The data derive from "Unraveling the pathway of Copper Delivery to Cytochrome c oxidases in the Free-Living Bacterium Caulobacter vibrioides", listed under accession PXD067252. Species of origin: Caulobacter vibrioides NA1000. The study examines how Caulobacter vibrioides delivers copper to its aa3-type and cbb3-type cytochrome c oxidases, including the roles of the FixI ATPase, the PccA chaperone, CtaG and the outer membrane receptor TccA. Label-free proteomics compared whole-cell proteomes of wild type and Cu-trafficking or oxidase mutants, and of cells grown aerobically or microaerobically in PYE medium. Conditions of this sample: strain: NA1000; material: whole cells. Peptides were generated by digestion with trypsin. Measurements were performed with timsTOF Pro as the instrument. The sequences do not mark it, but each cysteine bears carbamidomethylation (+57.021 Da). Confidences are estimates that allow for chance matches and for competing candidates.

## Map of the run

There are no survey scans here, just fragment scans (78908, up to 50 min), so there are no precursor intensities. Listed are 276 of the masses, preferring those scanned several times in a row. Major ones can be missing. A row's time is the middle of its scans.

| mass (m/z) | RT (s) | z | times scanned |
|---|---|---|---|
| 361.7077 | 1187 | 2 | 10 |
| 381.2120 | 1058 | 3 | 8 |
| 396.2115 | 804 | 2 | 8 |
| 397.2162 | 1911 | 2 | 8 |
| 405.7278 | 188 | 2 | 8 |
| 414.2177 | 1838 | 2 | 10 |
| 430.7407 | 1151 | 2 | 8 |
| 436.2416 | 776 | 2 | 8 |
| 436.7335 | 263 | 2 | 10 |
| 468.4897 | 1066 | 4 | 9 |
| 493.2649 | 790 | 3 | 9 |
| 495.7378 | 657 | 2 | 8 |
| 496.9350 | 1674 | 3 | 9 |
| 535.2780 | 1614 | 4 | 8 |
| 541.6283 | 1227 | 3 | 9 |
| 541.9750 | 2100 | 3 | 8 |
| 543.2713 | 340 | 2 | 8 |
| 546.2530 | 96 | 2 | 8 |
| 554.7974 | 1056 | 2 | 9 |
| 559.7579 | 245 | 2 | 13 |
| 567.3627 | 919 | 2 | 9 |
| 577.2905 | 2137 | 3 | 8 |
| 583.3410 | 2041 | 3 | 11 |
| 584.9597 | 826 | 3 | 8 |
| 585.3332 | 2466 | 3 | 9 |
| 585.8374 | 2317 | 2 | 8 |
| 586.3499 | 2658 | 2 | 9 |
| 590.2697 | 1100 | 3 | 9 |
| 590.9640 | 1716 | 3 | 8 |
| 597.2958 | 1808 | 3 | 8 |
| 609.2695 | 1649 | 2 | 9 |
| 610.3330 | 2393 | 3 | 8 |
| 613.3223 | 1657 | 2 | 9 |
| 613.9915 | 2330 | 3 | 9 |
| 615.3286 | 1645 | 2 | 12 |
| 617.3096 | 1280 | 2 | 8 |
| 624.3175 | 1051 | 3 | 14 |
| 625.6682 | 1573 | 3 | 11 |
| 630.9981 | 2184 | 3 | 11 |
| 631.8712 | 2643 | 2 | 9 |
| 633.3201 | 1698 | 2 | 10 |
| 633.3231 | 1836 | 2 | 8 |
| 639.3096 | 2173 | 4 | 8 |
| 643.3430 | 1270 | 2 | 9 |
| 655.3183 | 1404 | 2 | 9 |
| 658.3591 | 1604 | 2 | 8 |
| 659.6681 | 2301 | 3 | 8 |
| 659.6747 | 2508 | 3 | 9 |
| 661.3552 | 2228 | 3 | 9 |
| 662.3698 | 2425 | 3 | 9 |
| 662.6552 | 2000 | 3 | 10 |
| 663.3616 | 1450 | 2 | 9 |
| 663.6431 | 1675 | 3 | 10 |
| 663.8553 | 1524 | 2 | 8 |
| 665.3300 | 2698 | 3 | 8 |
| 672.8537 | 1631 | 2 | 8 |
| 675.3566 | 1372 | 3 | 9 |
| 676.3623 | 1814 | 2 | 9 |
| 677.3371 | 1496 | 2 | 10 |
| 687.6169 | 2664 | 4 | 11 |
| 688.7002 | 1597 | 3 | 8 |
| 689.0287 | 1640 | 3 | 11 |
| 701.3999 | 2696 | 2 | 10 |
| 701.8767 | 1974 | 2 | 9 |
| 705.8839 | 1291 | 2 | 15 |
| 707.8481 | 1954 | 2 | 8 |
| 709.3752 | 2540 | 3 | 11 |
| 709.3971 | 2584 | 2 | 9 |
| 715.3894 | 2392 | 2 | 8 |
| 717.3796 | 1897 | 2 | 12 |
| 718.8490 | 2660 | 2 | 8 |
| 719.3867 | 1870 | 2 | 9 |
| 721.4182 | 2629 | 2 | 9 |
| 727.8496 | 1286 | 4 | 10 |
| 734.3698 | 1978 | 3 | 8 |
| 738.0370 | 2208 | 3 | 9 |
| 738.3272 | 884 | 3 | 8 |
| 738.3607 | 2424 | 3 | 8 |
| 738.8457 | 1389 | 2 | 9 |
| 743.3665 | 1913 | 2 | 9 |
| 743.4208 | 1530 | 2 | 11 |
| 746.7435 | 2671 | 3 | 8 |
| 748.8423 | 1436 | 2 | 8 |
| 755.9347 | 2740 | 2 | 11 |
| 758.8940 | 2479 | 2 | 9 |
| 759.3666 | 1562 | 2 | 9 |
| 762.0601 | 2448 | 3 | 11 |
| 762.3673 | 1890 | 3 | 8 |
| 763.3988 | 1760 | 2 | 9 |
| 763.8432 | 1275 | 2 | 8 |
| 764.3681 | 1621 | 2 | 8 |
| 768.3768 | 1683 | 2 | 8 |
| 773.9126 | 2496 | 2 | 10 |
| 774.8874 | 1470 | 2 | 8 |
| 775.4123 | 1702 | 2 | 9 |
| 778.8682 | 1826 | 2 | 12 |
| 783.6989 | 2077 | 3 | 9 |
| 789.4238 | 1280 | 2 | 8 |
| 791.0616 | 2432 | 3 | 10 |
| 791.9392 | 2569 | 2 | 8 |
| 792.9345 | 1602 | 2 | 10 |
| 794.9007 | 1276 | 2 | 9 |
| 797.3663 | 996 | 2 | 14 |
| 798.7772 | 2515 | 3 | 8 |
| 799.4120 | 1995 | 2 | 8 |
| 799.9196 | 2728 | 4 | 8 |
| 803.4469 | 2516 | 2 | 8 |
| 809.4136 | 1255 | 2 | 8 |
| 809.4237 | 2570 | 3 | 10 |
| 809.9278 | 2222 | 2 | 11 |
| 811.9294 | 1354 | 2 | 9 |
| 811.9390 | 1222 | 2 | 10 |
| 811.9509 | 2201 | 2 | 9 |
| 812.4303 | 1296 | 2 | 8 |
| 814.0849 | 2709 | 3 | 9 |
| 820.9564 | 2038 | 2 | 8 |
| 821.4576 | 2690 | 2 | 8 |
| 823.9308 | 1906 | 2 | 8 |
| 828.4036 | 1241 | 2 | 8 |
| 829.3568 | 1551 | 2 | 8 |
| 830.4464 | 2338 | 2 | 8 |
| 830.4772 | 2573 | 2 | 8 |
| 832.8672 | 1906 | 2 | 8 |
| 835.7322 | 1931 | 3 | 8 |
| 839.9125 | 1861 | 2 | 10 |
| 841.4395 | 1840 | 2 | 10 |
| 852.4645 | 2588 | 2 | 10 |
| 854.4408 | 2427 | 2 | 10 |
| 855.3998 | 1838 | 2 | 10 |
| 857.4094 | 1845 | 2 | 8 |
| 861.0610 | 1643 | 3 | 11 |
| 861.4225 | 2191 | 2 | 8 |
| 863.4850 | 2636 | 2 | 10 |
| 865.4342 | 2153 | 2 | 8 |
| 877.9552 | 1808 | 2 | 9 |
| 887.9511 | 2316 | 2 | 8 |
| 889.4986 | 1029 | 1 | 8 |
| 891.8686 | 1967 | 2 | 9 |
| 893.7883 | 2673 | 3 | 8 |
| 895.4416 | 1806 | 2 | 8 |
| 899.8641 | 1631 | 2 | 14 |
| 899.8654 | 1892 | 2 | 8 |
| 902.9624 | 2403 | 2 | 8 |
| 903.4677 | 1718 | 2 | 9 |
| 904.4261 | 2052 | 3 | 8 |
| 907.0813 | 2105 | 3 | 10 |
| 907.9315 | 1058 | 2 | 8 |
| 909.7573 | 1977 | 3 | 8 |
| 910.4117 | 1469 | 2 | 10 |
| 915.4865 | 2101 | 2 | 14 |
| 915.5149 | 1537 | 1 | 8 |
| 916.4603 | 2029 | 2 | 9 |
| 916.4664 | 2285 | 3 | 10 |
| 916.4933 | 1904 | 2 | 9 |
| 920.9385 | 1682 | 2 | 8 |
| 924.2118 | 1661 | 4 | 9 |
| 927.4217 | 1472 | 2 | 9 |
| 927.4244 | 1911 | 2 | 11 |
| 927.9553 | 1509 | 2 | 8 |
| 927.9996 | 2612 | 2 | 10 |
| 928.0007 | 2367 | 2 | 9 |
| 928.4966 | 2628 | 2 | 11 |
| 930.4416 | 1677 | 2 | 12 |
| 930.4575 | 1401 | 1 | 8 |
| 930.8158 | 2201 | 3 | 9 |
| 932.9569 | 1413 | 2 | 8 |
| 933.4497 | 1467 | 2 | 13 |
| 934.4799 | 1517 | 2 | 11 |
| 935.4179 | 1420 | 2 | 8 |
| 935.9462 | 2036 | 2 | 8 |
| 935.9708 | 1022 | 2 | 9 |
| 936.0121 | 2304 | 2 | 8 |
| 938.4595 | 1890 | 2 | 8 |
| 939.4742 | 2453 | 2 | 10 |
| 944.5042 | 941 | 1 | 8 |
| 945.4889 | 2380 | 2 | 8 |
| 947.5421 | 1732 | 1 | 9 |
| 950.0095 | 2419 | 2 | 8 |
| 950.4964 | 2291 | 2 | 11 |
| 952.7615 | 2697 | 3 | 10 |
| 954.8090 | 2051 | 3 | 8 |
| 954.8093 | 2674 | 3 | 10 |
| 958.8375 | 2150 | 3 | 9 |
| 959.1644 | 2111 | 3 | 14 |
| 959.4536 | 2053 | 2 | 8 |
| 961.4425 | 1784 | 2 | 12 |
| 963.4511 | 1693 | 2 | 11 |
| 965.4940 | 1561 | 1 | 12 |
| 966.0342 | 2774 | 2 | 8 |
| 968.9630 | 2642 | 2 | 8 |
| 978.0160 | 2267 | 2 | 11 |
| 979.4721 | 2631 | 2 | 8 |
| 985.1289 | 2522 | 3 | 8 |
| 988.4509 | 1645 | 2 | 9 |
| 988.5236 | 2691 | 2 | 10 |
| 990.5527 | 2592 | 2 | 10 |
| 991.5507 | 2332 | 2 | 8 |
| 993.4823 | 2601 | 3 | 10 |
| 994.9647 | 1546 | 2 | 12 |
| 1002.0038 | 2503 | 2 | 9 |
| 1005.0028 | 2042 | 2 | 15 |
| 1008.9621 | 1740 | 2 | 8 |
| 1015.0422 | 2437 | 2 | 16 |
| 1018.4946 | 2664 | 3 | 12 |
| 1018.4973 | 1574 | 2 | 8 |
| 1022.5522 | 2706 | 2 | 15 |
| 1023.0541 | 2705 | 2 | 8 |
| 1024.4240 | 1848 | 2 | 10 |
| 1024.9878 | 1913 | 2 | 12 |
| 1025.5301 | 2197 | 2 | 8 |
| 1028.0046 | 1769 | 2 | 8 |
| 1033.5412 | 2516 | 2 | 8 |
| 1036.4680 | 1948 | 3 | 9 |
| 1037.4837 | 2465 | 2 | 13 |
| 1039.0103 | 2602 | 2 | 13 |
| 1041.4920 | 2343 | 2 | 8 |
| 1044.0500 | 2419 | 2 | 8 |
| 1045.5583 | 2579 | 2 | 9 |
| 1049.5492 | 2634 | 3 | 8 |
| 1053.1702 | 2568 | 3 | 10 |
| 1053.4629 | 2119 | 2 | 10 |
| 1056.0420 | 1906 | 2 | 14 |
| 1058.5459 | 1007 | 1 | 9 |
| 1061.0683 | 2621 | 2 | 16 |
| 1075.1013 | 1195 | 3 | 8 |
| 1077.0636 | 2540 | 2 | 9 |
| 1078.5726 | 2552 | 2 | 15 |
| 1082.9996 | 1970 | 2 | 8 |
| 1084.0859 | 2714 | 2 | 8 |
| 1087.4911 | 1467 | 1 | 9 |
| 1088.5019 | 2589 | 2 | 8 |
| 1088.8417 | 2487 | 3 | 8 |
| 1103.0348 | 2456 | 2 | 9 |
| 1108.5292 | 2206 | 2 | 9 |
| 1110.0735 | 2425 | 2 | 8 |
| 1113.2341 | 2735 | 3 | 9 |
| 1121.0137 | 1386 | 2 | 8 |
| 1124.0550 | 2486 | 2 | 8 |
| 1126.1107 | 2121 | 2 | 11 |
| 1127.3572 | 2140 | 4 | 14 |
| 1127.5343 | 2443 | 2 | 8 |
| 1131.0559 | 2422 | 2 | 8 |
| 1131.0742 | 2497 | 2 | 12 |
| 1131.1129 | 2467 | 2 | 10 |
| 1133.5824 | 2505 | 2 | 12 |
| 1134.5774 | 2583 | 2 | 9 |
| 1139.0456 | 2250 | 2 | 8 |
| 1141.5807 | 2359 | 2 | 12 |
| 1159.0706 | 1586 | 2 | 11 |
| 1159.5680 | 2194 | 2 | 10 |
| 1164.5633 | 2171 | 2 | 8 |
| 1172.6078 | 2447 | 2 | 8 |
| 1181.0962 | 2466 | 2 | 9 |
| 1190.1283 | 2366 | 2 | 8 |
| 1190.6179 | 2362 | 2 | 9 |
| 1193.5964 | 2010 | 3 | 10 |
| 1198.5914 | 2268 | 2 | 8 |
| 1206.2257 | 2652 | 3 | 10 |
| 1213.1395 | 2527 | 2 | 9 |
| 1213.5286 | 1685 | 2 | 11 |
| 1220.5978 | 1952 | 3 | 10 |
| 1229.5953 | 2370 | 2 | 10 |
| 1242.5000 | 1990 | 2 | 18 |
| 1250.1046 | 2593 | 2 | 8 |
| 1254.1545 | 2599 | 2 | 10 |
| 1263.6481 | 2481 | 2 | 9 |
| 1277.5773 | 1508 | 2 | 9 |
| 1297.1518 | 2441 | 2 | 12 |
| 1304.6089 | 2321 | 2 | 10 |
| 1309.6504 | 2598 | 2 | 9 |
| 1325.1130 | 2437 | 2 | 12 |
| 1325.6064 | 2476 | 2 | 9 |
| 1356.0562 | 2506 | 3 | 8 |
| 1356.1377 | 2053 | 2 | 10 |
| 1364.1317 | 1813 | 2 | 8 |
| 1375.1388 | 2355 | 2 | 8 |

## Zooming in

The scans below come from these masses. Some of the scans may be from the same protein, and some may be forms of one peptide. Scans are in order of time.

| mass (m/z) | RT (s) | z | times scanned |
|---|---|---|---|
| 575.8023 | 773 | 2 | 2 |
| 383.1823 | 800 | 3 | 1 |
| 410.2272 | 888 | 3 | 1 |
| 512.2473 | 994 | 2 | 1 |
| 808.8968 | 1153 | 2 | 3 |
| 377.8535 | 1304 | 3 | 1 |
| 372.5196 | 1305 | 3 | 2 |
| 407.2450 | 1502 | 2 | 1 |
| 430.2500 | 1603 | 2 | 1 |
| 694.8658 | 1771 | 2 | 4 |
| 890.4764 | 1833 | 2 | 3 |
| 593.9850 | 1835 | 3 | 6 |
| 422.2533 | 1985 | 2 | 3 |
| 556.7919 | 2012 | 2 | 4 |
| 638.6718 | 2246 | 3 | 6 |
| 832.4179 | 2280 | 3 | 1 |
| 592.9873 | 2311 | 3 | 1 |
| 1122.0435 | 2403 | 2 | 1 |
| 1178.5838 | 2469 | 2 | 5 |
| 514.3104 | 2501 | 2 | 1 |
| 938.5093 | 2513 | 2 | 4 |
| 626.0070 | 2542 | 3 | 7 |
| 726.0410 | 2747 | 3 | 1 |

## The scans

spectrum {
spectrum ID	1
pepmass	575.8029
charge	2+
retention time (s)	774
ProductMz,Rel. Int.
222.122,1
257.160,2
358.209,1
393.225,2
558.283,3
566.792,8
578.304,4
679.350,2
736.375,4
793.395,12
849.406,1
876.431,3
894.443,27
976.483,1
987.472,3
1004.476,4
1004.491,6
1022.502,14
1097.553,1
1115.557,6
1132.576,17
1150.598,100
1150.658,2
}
Assigned peaks:
mz,ion
393.225,y(3) +FAR
578.304,y(5) +GQ
679.350,y(6) +T
736.375,y(7) +G
793.395,y(8) +G
894.443,y(9) +T
1022.502,y(10) +Q
257.160,b(2) +KQ
358.209,b(3) +T
976.483,b(10)
876.431,y(9)-H2O
1004.491,y(10)-H2O
566.792,p-H2O++
1150.598,p
Putative peptide: KQTGGTGQFAR
Confidence in the match: near certain
Other possibilities: nothing close

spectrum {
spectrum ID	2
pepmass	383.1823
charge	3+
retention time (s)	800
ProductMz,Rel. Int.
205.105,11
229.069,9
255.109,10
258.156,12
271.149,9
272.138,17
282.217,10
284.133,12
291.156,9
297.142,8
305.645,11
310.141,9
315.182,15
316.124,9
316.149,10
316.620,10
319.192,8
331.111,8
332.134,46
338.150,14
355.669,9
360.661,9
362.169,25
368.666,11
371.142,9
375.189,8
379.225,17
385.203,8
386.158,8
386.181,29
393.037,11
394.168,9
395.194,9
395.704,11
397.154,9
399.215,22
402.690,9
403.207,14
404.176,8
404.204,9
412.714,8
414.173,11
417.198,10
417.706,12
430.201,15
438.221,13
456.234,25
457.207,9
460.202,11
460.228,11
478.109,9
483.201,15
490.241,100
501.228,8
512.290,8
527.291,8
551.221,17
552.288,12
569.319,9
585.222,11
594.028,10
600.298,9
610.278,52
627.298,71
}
Assigned peaks:
mz,ion
403.207,y(3) +NNR
490.241,y(4) +S
627.298,y(5) +H
430.201,b(7)++
271.149,y(2)-H2O
272.138,y(2)-NH3
386.181,y(3)-NH3
610.278,y(5)-NH3
316.124,int SNN
Putative peptide: M(ox)LLM(ox)HSNNR
Confidence in the match: very likely
Other possibilities: nothing close

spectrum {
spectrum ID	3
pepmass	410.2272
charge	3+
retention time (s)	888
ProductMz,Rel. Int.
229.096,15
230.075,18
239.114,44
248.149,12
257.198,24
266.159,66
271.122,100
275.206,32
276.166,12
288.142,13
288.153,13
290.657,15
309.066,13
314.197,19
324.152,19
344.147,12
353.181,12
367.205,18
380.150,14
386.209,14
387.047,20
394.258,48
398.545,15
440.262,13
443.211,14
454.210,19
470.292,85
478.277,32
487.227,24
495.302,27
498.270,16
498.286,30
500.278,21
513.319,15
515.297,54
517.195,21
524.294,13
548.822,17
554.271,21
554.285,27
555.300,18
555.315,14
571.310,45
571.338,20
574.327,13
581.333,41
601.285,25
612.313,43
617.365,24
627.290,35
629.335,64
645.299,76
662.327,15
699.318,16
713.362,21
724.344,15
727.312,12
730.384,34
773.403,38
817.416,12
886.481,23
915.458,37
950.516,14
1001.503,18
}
Assigned peaks:
mz,ion
275.206,y(2) +KK
495.302,y(4) +T(-h2o)H
773.403,y(6) +DY
886.481,y(7) +I
1001.503,y(8) +D
571.310,b(5)
817.416,b(7) +YT(-h2o)
257.198,y(2)-H2O
394.258,y(3)-H2O
478.277,y(4)-NH3
554.285,b(5)-NH3
Putative peptide: KVDIDYT(-h2o)HKK
Confidence in the match: toss-up
Other possibilities: nothing close

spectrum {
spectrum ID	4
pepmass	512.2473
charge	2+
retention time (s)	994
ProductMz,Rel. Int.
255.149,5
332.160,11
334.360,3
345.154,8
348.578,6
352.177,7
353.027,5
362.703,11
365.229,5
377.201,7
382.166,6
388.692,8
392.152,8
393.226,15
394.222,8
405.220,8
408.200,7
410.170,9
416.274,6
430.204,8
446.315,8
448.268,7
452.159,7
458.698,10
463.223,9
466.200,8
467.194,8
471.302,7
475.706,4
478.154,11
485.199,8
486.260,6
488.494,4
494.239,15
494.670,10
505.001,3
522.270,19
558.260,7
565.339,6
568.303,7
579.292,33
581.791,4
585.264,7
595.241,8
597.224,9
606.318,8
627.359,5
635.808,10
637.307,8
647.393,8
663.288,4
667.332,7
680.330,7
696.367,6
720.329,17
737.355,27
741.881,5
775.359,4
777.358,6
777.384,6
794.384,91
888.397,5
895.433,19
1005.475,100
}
Assigned peaks:
mz,ion
393.226,y(3) +FAR
522.270,y(4) +Q(deam)
579.292,y(5) +G
737.355,y(7) +GT
794.384,y(8) +G
895.433,y(9) +T
332.160,y(6)-NH3++
720.329,y(7)-NH3
777.358,y(8)-NH3
388.692,y(8)-H2O++
485.199,b(6)-NH3
Putative peptide: QTGGTGQ(deam)FAR
Confidence in the match: near certain
Other possibilities: nothing close

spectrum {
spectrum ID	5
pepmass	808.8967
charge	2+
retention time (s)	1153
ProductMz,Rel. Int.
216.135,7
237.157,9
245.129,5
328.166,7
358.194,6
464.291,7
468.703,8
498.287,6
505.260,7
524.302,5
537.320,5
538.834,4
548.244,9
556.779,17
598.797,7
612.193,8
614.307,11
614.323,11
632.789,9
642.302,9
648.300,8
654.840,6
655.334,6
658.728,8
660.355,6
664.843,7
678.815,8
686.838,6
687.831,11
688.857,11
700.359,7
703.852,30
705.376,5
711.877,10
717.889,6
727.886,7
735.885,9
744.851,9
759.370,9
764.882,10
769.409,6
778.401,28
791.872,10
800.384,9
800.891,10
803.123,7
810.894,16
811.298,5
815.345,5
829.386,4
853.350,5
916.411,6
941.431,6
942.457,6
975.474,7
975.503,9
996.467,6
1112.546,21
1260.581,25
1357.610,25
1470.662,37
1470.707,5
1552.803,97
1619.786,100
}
Assigned peaks:
mz,ion
660.355,y(5)
975.474,y(8) +SNN
1112.546,y(9) +H
556.779,y(9)++
686.838,y(11)++ +LM(ox)
245.129,b(2) +ML
505.260,b(4) +LM(ox)
642.302,b(5) +H
1357.610,b(11)
1470.662,b(12) +I
358.194,y(3)-NH3
800.384,p-NH3++
800.891,p-NH3++ isotope
Putative peptide: MLLM(ox)HSNNREDIK
Confidence in the match: near certain
Other possibilities: nothing close

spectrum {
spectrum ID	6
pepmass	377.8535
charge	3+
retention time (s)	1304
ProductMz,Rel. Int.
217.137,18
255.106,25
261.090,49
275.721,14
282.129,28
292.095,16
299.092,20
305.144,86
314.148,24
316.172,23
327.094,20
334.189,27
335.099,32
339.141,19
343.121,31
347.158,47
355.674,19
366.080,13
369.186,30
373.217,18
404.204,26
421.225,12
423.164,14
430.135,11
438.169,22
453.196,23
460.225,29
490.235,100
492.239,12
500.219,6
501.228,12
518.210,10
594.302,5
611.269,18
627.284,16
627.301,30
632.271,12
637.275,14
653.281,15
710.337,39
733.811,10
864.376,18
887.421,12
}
Assigned peaks:
mz,ion
490.235,y(4)
627.301,y(5) +H
314.148,y(5)++
887.421,y(7) +LM(ox)
305.144,y(5)-H2O++
710.337,y(6)-CH4SO
492.239,y(8)-NH3++
217.137,a(2)
339.141,int HSN
Putative peptide: MLLM(ox)HSNNR
Confidence in the match: likely
Other possibilities: M(ox)LLMHSNNR [long shot]
Positional isomers that this scan does not fully resolve.

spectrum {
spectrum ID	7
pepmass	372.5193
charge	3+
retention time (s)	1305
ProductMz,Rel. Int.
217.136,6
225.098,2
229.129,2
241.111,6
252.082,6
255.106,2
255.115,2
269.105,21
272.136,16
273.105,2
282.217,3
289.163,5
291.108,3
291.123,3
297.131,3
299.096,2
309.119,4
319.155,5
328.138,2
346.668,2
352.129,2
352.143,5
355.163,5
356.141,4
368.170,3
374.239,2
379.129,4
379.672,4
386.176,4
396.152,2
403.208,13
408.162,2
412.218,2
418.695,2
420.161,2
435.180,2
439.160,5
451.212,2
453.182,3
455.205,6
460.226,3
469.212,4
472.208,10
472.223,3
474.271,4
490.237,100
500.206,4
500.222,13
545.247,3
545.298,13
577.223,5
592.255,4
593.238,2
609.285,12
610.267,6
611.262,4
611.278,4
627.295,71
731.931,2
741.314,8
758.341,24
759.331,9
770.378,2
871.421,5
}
Relative to scan 2, the neutral mass is about 31.99 Da lighter. Shared peaks include scan 2's y(3), y(4) and y(5).
Assigned peaks:
mz,ion
289.163,y(2) +NR
403.208,y(3) +N
490.237,y(4) +S
627.295,y(5) +H
758.341,y(6) +M
379.672,y(6)++
871.421,y(7) +L
272.136,y(2)-NH3
386.176,y(3)-NH3
472.223,y(4)-H2O
609.285,y(5)-H2O
610.267,y(5)-NH3
741.314,y(6)-NH3
217.136,a(2)
225.098,int HS
241.111,int MH-CO
269.105,int MH
356.141,int MHS
453.182,int HSNN
Putative peptide: MLLMHSNNR
Confidence in the match: near certain
Other possibilities: nothing close

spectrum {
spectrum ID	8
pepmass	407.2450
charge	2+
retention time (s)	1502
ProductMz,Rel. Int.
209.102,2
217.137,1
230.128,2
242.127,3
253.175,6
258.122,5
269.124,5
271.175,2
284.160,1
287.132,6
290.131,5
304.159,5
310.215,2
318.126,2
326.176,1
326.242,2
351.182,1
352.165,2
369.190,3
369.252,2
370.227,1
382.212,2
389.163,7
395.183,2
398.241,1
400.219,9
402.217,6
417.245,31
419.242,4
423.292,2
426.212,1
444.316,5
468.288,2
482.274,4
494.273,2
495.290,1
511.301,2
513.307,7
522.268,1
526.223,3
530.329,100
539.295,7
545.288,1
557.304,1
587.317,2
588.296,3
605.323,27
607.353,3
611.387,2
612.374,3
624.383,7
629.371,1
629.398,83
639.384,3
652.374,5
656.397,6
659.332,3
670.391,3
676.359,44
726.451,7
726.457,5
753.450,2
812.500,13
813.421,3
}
Assigned peaks:
mz,ion
304.159,y(2) +ER
417.245,y(3) +L
530.329,y(4) +I
629.398,y(5) +V
726.451,y(6) +P
284.160,b(3) +SPV
287.132,y(2)-NH3
400.219,y(3)-NH3
513.307,y(4)-NH3
611.387,y(5)-H2O
612.374,y(5)-NH3
398.241,p-H2O++
310.215,int PVI
326.242,int VIL
Putative peptide: SPVILER
Confidence in the match: near certain
Other possibilities: nothing close

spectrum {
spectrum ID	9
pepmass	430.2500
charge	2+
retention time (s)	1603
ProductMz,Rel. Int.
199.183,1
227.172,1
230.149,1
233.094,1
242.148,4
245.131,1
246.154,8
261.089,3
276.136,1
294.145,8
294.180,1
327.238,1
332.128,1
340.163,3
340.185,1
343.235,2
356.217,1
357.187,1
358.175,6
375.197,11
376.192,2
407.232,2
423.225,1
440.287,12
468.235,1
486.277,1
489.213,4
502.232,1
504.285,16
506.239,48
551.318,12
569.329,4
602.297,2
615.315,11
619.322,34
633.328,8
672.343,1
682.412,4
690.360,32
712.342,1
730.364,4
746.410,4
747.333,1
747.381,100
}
Assigned peaks:
mz,ion
294.145,y(2) +M(ox)K
407.232,y(3) +I
504.285,y(4) +P
633.328,y(5) +E
746.410,y(6) +L
227.172,b(2) +LL
356.217,b(3) +E
230.149,y(2)-CH4SO
276.136,y(2)-H2O
343.235,y(3)-CH4SO
440.287,y(4)-CH4SO
569.329,y(5)-CH4SO
615.315,y(5)-H2O
682.412,y(6)-CH4SO
199.183,a(2)
Putative peptide: LLEPIM(ox)K
Confidence in the match: very likely
Other possibilities: nothing close
Apparently also in the isolation window: LGALMEAR (2+), giving b(3) 242.148, y(2) 246.154, y(3) 375.197, b(5) 486.277, y(4) 506.239, y(5) 619.322, y(6) 690.360, y(7) 747.381

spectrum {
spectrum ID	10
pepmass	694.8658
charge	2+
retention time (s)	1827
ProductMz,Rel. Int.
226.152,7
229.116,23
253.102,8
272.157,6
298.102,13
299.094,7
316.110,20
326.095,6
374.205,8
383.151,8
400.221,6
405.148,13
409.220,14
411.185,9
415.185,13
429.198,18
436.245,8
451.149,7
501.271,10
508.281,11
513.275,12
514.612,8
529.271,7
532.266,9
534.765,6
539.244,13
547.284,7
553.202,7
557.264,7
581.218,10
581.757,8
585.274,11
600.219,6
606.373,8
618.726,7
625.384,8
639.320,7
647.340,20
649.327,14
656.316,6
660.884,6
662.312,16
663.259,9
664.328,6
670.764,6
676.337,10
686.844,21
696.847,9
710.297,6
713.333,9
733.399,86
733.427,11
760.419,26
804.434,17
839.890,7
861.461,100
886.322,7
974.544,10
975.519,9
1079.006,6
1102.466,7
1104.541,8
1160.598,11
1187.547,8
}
Assigned peaks:
mz,ion
409.220,y(3) +AYR
508.281,y(4) +V
733.399,y(6) +PQ
804.434,y(7) +A
861.461,y(8) +G
974.544,y(9) +I
1160.598,y(11) +AN(deam)
229.116,b(2) +VE
415.185,b(4) +AN(deam)
656.316,b(7) +IGA
272.157,a(3)
429.198,int EAN(deam)I
Putative peptide: VEAN(deam)IGAPQVAYR
Confidence in the match: near certain
Other possibilities: nothing close

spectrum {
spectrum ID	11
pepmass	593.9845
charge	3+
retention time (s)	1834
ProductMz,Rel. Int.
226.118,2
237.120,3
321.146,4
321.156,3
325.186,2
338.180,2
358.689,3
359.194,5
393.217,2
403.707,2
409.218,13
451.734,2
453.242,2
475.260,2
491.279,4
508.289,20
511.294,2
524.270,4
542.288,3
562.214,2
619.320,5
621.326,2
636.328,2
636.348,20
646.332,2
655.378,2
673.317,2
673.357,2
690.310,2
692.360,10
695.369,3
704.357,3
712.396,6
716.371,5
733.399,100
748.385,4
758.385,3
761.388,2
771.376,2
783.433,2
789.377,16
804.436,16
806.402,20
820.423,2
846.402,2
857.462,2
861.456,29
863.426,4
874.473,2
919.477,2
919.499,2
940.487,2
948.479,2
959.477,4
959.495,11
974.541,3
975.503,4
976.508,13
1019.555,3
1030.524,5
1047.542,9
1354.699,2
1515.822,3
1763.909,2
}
Against scan 10, this peptide measures about 391.21 Da heavier. Recurring here: scan 10's y(3), y(4), y(6), y(7), y(8) and y(9). Shifted by that mass: that scan's b(4) to 806.402 (b(7) here), b(7) to 1047.542 (b(10) here).
Assigned peaks:
mz,ion
338.180,y(2) +YR
409.218,y(3) +A
508.289,y(4) +V
636.348,y(5) +Q
733.399,y(6) +P
804.436,y(7) +A
861.456,y(8) +G
974.541,y(9) +I
1515.822,y(14)
393.217,b(3) +TYK
621.326,b(5) +VE
692.360,b(6) +A
806.402,b(7) +N
403.707,b(7)++
919.499,b(8) +I
976.508,b(9) +G
1047.542,b(10) +A
524.270,b(10)++
321.156,y(2)-NH3
619.320,y(5)-NH3
716.371,y(6)-NH3
358.689,y(6)-NH3++
636.328,y(12)-NH3++
475.260,b(4)-NH3
789.377,b(7)-NH3
451.734,b(8)-NH3++
959.477,b(9)-NH3
1030.524,b(10)-NH3
1354.699,b(13)-NH3
237.120,a(2)
1019.555,a(10)
226.118,int PQ
325.186,int PQV
Putative peptide: TYKVEANIGAPQVAYR
Confidence in the match: near certain
Other possibilities: nothing close

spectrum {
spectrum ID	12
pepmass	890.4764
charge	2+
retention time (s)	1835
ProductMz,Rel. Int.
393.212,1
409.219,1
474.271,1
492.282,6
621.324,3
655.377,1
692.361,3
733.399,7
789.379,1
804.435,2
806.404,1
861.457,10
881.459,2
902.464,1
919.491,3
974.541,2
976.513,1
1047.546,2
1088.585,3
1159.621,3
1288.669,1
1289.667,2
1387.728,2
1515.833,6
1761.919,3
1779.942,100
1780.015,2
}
The same neutral mass as scan 11, in a different charge state and at about the same time. Shared peaks include scan 11's b(9), b(10), y(3), y(6), y(7), y(8), y(9) and y(14).
Assigned peaks:
mz,ion
409.219,y(3) +AYR
733.399,y(6) +PQV
804.435,y(7) +A
861.457,y(8) +G
974.541,y(9) +I
1088.585,y(10) +N
1159.621,y(11) +A
1288.669,y(12) +E
1387.728,y(13) +V
1515.833,y(14) +K
393.212,b(3) +TYK
492.282,b(4) +V
621.324,b(5) +E
692.361,b(6) +A
806.404,b(7) +N
919.491,b(8) +I
976.513,b(9) +G
1047.546,b(10) +A
474.271,b(4)-H2O
789.379,b(7)-NH3
902.464,b(8)-NH3
881.459,p-H2O++
1779.942,p
Putative peptide: TYKVEANIGAPQVAYR
Confidence in the match: near certain
Other possibilities: nothing close

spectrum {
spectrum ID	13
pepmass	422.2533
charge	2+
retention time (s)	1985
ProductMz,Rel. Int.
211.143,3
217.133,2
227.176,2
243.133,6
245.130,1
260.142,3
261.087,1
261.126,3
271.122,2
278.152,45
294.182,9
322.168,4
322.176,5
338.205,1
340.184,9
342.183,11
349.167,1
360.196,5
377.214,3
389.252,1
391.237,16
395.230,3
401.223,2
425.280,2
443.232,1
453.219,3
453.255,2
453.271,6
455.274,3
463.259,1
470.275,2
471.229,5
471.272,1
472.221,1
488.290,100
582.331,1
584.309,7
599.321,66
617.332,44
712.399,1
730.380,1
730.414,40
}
Relative to scan 9, the neutral mass is about 15.99 Da lighter. The peaks in common include that scan's b(2). Moved by the same mass: scan 9's y(2) to 278.152, y(3) to 391.237, y(4) to 488.290, y(5) to 617.332, y(6) to 730.414.
Assigned peaks:
mz,ion
278.152,y(2) +MK
391.237,y(3) +I
488.290,y(4) +P
617.332,y(5) +E
730.414,y(6) +L
227.176,b(2) +LL
453.271,b(4) +EP
260.142,y(2)-H2O
261.126,y(2)-NH3
599.321,y(5)-H2O
712.399,y(6)-H2O
338.205,b(3)-H2O
211.143,int PI
243.133,int LE
245.130,int IM
322.176,int LEP-H2O
340.184,int LEP
342.183,int PIM
471.229,int EPIM
Putative peptide: LLEPIMK
Confidence in the match: near certain
Other possibilities: nothing close

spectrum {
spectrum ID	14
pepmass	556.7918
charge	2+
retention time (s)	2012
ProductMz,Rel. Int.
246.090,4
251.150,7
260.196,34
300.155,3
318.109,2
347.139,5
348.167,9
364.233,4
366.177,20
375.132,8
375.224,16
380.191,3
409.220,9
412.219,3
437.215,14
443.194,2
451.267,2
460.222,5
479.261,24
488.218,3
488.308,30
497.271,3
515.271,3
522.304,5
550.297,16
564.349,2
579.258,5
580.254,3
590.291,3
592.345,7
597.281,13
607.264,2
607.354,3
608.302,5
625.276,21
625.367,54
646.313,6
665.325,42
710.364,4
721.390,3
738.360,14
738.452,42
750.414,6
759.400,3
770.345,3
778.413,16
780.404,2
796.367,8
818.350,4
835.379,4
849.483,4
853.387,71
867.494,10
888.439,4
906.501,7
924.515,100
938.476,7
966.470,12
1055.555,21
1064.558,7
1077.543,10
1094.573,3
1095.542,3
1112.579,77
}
Assigned peaks:
mz,ion
260.196,y(2) +IK
375.224,y(3) +D
488.308,y(4) +L
625.367,y(5) +H
738.452,y(6) +L
867.494,y(7) +E
924.515,y(8) +G
1055.555,y(9) +M
246.090,b(3) +GMG
375.132,b(4) +E
488.218,b(5) +L
625.276,b(6) +H
738.360,b(7) +L
853.387,b(8) +D
966.470,b(9) +I
607.354,y(5)-H2O
849.483,y(7)-H2O
906.501,y(8)-H2O
607.264,b(6)-H2O
835.379,b(8)-H2O
347.139,a(4)
460.222,a(5)
597.281,a(6)
710.364,a(7)
938.476,a(9)
1112.579,p
251.150,int LH
300.155,int GEL
364.233,int LHL
366.177,int HLD
380.191,int ELH
437.215,int GELH
479.261,int LHLD
Putative peptide: GMGELHLDIK
Confidence in the match: near certain
Other possibilities: nothing close

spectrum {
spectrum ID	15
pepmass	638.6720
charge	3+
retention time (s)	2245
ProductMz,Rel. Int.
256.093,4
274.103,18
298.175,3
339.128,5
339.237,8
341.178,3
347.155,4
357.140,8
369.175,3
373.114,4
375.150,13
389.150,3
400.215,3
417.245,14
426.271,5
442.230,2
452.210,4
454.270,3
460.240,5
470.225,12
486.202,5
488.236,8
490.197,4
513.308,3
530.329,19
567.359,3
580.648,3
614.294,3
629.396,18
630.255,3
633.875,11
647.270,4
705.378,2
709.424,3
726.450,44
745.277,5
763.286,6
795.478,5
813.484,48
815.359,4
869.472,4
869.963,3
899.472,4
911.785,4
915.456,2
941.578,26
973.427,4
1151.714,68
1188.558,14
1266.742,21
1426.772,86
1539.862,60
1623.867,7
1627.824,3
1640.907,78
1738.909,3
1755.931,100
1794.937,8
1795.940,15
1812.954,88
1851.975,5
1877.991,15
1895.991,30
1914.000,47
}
Compared with scan 8, this peptide measures about 1100.52 Da heavier. Recurring here: that scan's y(3), y(4), y(5) and y(6).
Assigned peaks:
mz,ion
417.245,y(3) +LER
530.329,y(4) +I
629.396,y(5) +V
726.450,y(6) +P
813.484,y(7) +S
941.578,y(8) +K
1151.714,y(10) +PL
1266.742,y(11) +D
633.875,y(11)++
1426.772,y(12) +C
1539.862,y(13) +L
1640.907,y(14) +T
1755.931,y(15) +D
1812.954,y(16) +G
274.103,b(3) +TGD
375.150,b(4) +T
488.236,b(5) +L
763.286,b(7) +CD
973.427,b(9) +PL
1188.558,b(11) +KS
400.215,y(3)-NH3
513.308,y(4)-NH3
709.424,y(6)-NH3
795.478,y(7)-H2O
567.359,y(10)-H2O++
705.378,y(12)-NH3++
1623.867,y(14)-NH3
1738.909,y(15)-NH3
869.472,y(15)-H2O++
869.963,y(15)-NH3++
1794.937,y(16)-H2O
1795.940,y(16)-NH3
256.093,b(3)-H2O
357.140,b(4)-H2O
470.225,b(5)-H2O
630.255,b(6)-H2O
745.277,b(7)-H2O
347.155,a(4)
460.240,a(5)
1914.000,p
339.237,int PLK
389.150,int LCD
426.271,int PLKS
486.202,int LCDP
490.197,int DTLC
Putative peptide: TGDTLCDPLKSPVILER
Confidence in the match: near certain
Other possibilities: nothing close

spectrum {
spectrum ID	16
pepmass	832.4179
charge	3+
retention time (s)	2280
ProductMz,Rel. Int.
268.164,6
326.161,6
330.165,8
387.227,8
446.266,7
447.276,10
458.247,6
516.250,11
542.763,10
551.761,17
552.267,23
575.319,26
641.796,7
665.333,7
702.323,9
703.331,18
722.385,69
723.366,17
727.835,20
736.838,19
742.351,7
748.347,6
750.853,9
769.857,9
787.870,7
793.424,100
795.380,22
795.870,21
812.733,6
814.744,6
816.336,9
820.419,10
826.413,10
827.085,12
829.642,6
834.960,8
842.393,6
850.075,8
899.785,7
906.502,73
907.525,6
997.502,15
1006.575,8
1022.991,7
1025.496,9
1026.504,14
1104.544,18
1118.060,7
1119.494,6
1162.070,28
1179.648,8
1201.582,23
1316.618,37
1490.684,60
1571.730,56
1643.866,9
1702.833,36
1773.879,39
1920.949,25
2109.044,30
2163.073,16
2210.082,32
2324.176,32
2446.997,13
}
Assigned peaks:
mz,ion
446.266,y(4)
575.319,y(5) +E
722.385,y(6) +F
793.424,y(7) +A
906.502,y(8) +L
1179.648,y(11) +SSV
997.502,y(18)++
2109.044,y(19) +D
2210.082,y(20) +T
1162.070,y(21)++ +L
387.227,b(4)
551.761,b(10)++
1201.582,b(11) +V
1316.618,b(12) +D
702.323,b(13)++ +S
1490.684,b(14) +S
795.380,b(15)++ +V
1702.833,b(16) +L
1773.879,b(17) +A
1920.949,b(18) +F
1025.496,b(19)++ +E
2163.073,b(20) +I
268.164,b(3)-H2O
542.763,b(10)-H2O++
736.838,b(14)-H2O++
1571.730,b(15)-H2O
826.413,p-H2O+++
330.165,int LTD
552.267,b(10)++ isotope
Putative peptide: ATLTDGKYHDVDSSVLAFEIASR
Confidence in the match: near certain
Other possibilities: nothing close

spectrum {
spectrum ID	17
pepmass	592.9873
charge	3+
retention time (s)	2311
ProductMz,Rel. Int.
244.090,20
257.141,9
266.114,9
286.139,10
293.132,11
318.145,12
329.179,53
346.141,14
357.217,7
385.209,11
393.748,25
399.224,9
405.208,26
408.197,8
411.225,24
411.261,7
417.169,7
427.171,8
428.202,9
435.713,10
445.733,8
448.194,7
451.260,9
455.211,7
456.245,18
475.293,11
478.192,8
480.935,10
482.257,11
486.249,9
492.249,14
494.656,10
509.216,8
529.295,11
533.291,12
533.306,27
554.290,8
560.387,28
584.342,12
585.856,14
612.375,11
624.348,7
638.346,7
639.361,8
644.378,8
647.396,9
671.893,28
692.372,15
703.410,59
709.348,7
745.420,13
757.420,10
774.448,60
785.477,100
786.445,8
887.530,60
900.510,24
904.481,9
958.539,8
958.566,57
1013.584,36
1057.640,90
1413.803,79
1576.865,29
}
Assigned peaks:
mz,ion
405.208,y(3) +ETR
533.306,y(4) +K
703.410,y(6) +GL
774.448,y(7) +A
887.530,y(8) +L
958.566,y(9) +A
1057.640,y(10) +V
585.856,y(11)++ +I
671.893,y(13)++ +GD
1413.803,y(14) +A
1576.865,y(15) +Y
757.420,y(7)-NH3
346.141,b(3)-H2O
417.169,b(4)-H2O
244.090,int AGD
286.139,int GDI
385.209,int GDIV
399.224,int DIVA
Putative peptide: EAYAGDIVALAGLKETR
Confidence in the match: near certain
Other possibilities: nothing close

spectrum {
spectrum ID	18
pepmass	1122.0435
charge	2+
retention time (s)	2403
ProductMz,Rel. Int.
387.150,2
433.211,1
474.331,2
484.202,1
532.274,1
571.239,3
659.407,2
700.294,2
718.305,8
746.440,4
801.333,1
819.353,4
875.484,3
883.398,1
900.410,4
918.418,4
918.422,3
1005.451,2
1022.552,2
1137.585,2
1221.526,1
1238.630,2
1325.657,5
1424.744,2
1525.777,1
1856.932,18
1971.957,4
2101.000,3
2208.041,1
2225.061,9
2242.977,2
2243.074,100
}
Assigned peaks:
mz,ion
474.331,y(4)
659.407,y(6) +GQ
746.440,y(7) +S
875.484,y(8) +E
1022.552,y(9) +F
1137.585,y(10) +D
1238.630,y(11) +T
1325.657,y(12) +S
1525.777,y(14) +TV
1856.932,y(17) +PSF
1971.957,y(18) +D
2101.000,y(19) +E
387.150,b(4)
484.202,b(5) +P
571.239,b(6) +S
718.305,b(7) +F
819.353,b(8) +T
918.422,b(9) +V
1005.451,b(10) +S
1221.526,b(12) +TD
700.294,b(7)-H2O
900.410,b(9)-H2O
2243.074,p
433.211,int PSFT
532.274,int PSFTV
Putative peptide: AAEDPSFTVSTDFESGQTILK
Confidence in the match: near certain
Other possibilities: nothing close

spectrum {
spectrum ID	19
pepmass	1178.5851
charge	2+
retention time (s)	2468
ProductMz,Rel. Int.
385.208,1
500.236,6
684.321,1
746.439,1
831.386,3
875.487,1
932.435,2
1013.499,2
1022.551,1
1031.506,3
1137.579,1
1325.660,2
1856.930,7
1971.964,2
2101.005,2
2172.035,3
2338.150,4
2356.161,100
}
Relative to scan 18, the neutral mass is about 113.08 Da heavier. The peaks in common include that scan's y(7), y(8), y(9), y(10), y(12), y(17), y(18) and y(19). Moved by the same mass: scan 18's b(4) to 500.236 (b(5) here), b(6) to 684.321 (b(7) here), b(7) to 831.386 (b(8) here), b(8) to 932.435 (b(9) here), b(9) to 1031.506 (b(10) here).
Assigned peaks:
mz,ion
746.439,y(7)
875.487,y(8) +E
1022.551,y(9) +F
1137.579,y(10) +D
1325.660,y(12) +ST
1856.930,y(17)
1971.964,y(18) +D
2101.005,y(19) +E
2172.035,y(20) +A
385.208,b(4)
500.236,b(5) +D
684.321,b(7) +PS
831.386,b(8) +F
932.435,b(9) +T
1031.506,b(10) +V
1013.499,b(10)-H2O
2356.161,p
Putative peptide: LAAEDPSFTVSTDFESGQTILK
Confidence in the match: near certain
Other possibilities: nothing close

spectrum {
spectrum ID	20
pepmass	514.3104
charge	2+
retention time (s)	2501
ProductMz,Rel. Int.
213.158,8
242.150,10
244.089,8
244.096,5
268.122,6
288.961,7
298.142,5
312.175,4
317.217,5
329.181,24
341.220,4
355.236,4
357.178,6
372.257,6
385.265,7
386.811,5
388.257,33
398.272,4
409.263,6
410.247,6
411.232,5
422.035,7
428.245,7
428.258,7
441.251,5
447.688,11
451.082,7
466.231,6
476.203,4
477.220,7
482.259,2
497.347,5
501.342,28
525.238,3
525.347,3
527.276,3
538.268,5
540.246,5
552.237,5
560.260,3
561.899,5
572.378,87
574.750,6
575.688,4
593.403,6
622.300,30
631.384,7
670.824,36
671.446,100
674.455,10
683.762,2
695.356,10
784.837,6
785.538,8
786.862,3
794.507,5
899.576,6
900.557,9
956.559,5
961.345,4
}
Assigned peaks:
mz,ion
317.217,y(3) +GLK
388.257,y(4) +A
501.342,y(5) +L
572.378,y(6) +A
671.446,y(7) +V
244.096,b(3) +AGD
357.178,b(4) +I
527.276,b(6) +VA
329.181,a(4)
213.158,int IV
242.150,int LAG
355.236,int VALA
Putative peptide: AGDIVALAGLK
Confidence in the match: near certain
Other possibilities: nothing close

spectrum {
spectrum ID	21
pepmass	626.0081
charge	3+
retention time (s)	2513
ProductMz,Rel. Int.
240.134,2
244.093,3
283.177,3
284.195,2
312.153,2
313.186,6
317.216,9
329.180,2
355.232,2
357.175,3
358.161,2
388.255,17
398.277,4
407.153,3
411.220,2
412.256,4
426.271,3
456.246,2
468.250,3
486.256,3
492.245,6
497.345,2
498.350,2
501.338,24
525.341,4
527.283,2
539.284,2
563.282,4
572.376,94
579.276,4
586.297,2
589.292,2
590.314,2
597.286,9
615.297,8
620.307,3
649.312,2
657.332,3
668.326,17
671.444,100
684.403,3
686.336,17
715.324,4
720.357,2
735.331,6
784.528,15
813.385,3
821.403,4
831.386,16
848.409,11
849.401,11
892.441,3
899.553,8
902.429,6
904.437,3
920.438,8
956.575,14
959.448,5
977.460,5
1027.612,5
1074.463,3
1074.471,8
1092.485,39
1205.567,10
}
Relative to scan 20, the neutral mass is about 848.40 Da heavier. The peaks in common include that scan's y(3), y(4), y(5), y(6) and y(7). Shifted by that mass: that scan's b(3) to 1092.485 (b(10) here), b(4) to 1205.567 (b(11) here).
Assigned peaks:
mz,ion
317.216,y(3) +GLK
388.255,y(4) +A
501.338,y(5) +L
572.376,y(6) +A
671.444,y(7) +V
784.528,y(8) +I
899.553,y(9) +D
956.575,y(10) +G
1027.612,y(11) +A
358.161,b(3) +EDI
486.256,b(4) +K
615.297,b(5) +E
686.336,b(6) +A
849.401,b(7) +Y
920.438,b(8) +A
977.460,b(9) +G
1092.485,b(10) +D
1205.567,b(11) +I
468.250,b(4)-H2O
597.286,b(5)-H2O
668.326,b(6)-H2O
831.386,b(7)-H2O
902.429,b(8)-H2O
959.448,b(9)-H2O
1074.471,b(10)-H2O
821.403,a(7)
892.441,a(8)
244.093,int AGD
284.195,int IVA
313.186,int ALAG
329.180,int KEA
355.232,int VALA
357.175,int AGDI
407.153,int YAGD
492.245,int KEAY
Putative peptide: EDIKEAYAGDIVALAGLK
Confidence in the match: near certain
Other possibilities: nothing close

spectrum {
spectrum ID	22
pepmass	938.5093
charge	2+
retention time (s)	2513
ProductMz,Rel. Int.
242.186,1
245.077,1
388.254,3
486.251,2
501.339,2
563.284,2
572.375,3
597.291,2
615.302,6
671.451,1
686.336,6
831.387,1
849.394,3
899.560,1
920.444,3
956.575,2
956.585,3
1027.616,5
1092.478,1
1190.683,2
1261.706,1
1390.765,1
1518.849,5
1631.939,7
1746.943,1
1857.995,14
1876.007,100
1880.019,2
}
The same neutral mass as scan 21, in a different charge state and at about the same time. Recurring here: scan 21's b(10), y(4), y(5), y(6), y(7), y(9), y(10) and y(11).
Assigned peaks:
mz,ion
388.254,y(4)
501.339,y(5) +L
572.375,y(6) +A
671.451,y(7) +V
899.560,y(9) +DI
956.575,y(10) +G
1027.616,y(11) +A
1190.683,y(12) +Y
1261.706,y(13) +A
1390.765,y(14) +E
1518.849,y(15) +K
1631.939,y(16) +I
1746.943,y(17) +D
245.077,b(2) +ED
486.251,b(4) +IK
615.302,b(5) +E
686.336,b(6) +A
849.394,b(7) +Y
920.444,b(8) +A
1092.478,b(10) +GD
242.186,y(2)-H2O
597.291,b(5)-H2O
831.387,b(7)-H2O
1876.007,p
Putative peptide: EDIKEAYAGDIVALAGLK
Confidence in the match: near certain
Other possibilities: nothing close

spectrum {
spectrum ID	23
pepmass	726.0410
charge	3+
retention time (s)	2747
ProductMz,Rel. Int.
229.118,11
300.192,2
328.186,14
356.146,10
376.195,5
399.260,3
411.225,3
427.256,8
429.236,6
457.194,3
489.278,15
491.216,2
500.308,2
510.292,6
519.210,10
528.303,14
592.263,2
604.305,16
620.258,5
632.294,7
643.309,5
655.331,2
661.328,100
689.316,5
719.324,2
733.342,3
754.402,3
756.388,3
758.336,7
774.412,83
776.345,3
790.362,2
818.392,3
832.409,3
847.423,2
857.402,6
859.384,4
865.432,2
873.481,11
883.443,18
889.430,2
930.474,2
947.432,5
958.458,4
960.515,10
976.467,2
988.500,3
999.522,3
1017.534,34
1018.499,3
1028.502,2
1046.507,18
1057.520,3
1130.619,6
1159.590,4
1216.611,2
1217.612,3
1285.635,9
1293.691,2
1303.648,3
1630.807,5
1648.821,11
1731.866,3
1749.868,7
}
Assigned peaks:
mz,ion
376.195,y(3) +NSR
489.278,y(4) +L
604.305,y(5) +D
661.328,y(6) +G
774.412,y(7) +I
873.481,y(8) +V
960.515,y(9) +S
1017.534,y(10) +G
1130.619,y(11) +L
1293.691,y(12) +Y
1648.821,y(15) +PEE
1749.868,y(16) +T
229.118,b(2) +VE
328.186,b(3) +V
427.256,b(4) +V
528.303,b(5) +T
754.402,b(7) +PE
883.443,b(8) +E
1046.507,b(9) +Y
1159.590,b(10) +L
1216.611,b(11) +G
1303.648,b(12) +S
999.522,y(10)-H2O
1630.807,y(15)-H2O
1731.866,y(16)-H2O
510.292,b(5)-H2O
865.432,b(8)-H2O
1028.502,b(9)-H2O
1285.635,b(12)-H2O
300.192,a(3)
399.260,a(4)
500.308,a(5)
356.146,int PEE
429.236,int EVVT
457.194,int TPEE
519.210,int PEEY
632.294,int PEEYL
689.316,int PEEYLG
1217.612,b(11) isotope
Putative peptide: VEVVTPEEYLGSVIGDLNSR
Confidence in the match: near certain
Other possibilities: nothing close

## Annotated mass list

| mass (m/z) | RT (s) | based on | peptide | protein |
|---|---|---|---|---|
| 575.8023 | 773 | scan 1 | KQTGGTGQFAR | fusA |
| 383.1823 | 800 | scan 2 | M(ox)LLM(ox)HSNNR | fusA |
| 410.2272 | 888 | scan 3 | KVDIDYT(-h2o)HKK (only a guess) | fusA, if the peptide is right |
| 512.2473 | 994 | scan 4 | QTGGTGQ(deam)FAR | fusA |
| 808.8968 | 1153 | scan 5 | MLLM(ox)HSNNREDIK | fusA |
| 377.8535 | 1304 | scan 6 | MLLM(ox)HSNNR (uncertain) | fusA, if the peptide is right |
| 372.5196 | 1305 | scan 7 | MLLMHSNNR | fusA |
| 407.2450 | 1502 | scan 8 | SPVILER | fusA |
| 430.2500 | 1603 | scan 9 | LLEPIM(ox)K | fusA |
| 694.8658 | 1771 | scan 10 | VEAN(deam)IGAPQVAYR | fusA |
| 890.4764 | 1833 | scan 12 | TYKVEANIGAPQVAYR | fusA |
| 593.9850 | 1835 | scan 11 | TYKVEANIGAPQVAYR | fusA |
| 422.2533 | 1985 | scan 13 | LLEPIMK | fusA |
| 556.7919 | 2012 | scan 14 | GMGELHLDIK | fusA |
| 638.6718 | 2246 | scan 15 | TGDTLCDPLKSPVILER | fusA |
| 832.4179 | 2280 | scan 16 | ATLTDGKYHDVDSSVLAFEIASR | fusA |
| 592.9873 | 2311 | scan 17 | EAYAGDIVALAGLKETR | fusA |
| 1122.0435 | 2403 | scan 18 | AAEDPSFTVSTDFESGQTILK | fusA |
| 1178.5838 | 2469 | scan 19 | LAAEDPSFTVSTDFESGQTILK | fusA |
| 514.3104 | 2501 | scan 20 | AGDIVALAGLK | fusA |
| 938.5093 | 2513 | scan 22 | EDIKEAYAGDIVALAGLK | fusA |
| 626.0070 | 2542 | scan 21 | EDIKEAYAGDIVALAGLK | fusA |
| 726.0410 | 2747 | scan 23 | VEVVTPEEYLGSVIGDLNSR | fusA |

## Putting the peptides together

- Scans 1, 2, 4, 5, 7, 8, 9, 10, 11, 12, 13, 14, 15, 16, 17, 18, 19, 20, 21, 22 and 23: 17 peptides of Elongation factor G (fusA, B8H414). These scans cover residues 355-401, 431-462, 469-484, 499-509, 565-587 and 601-627 of its 692 residues. Scans 3 and 6 may belong here too.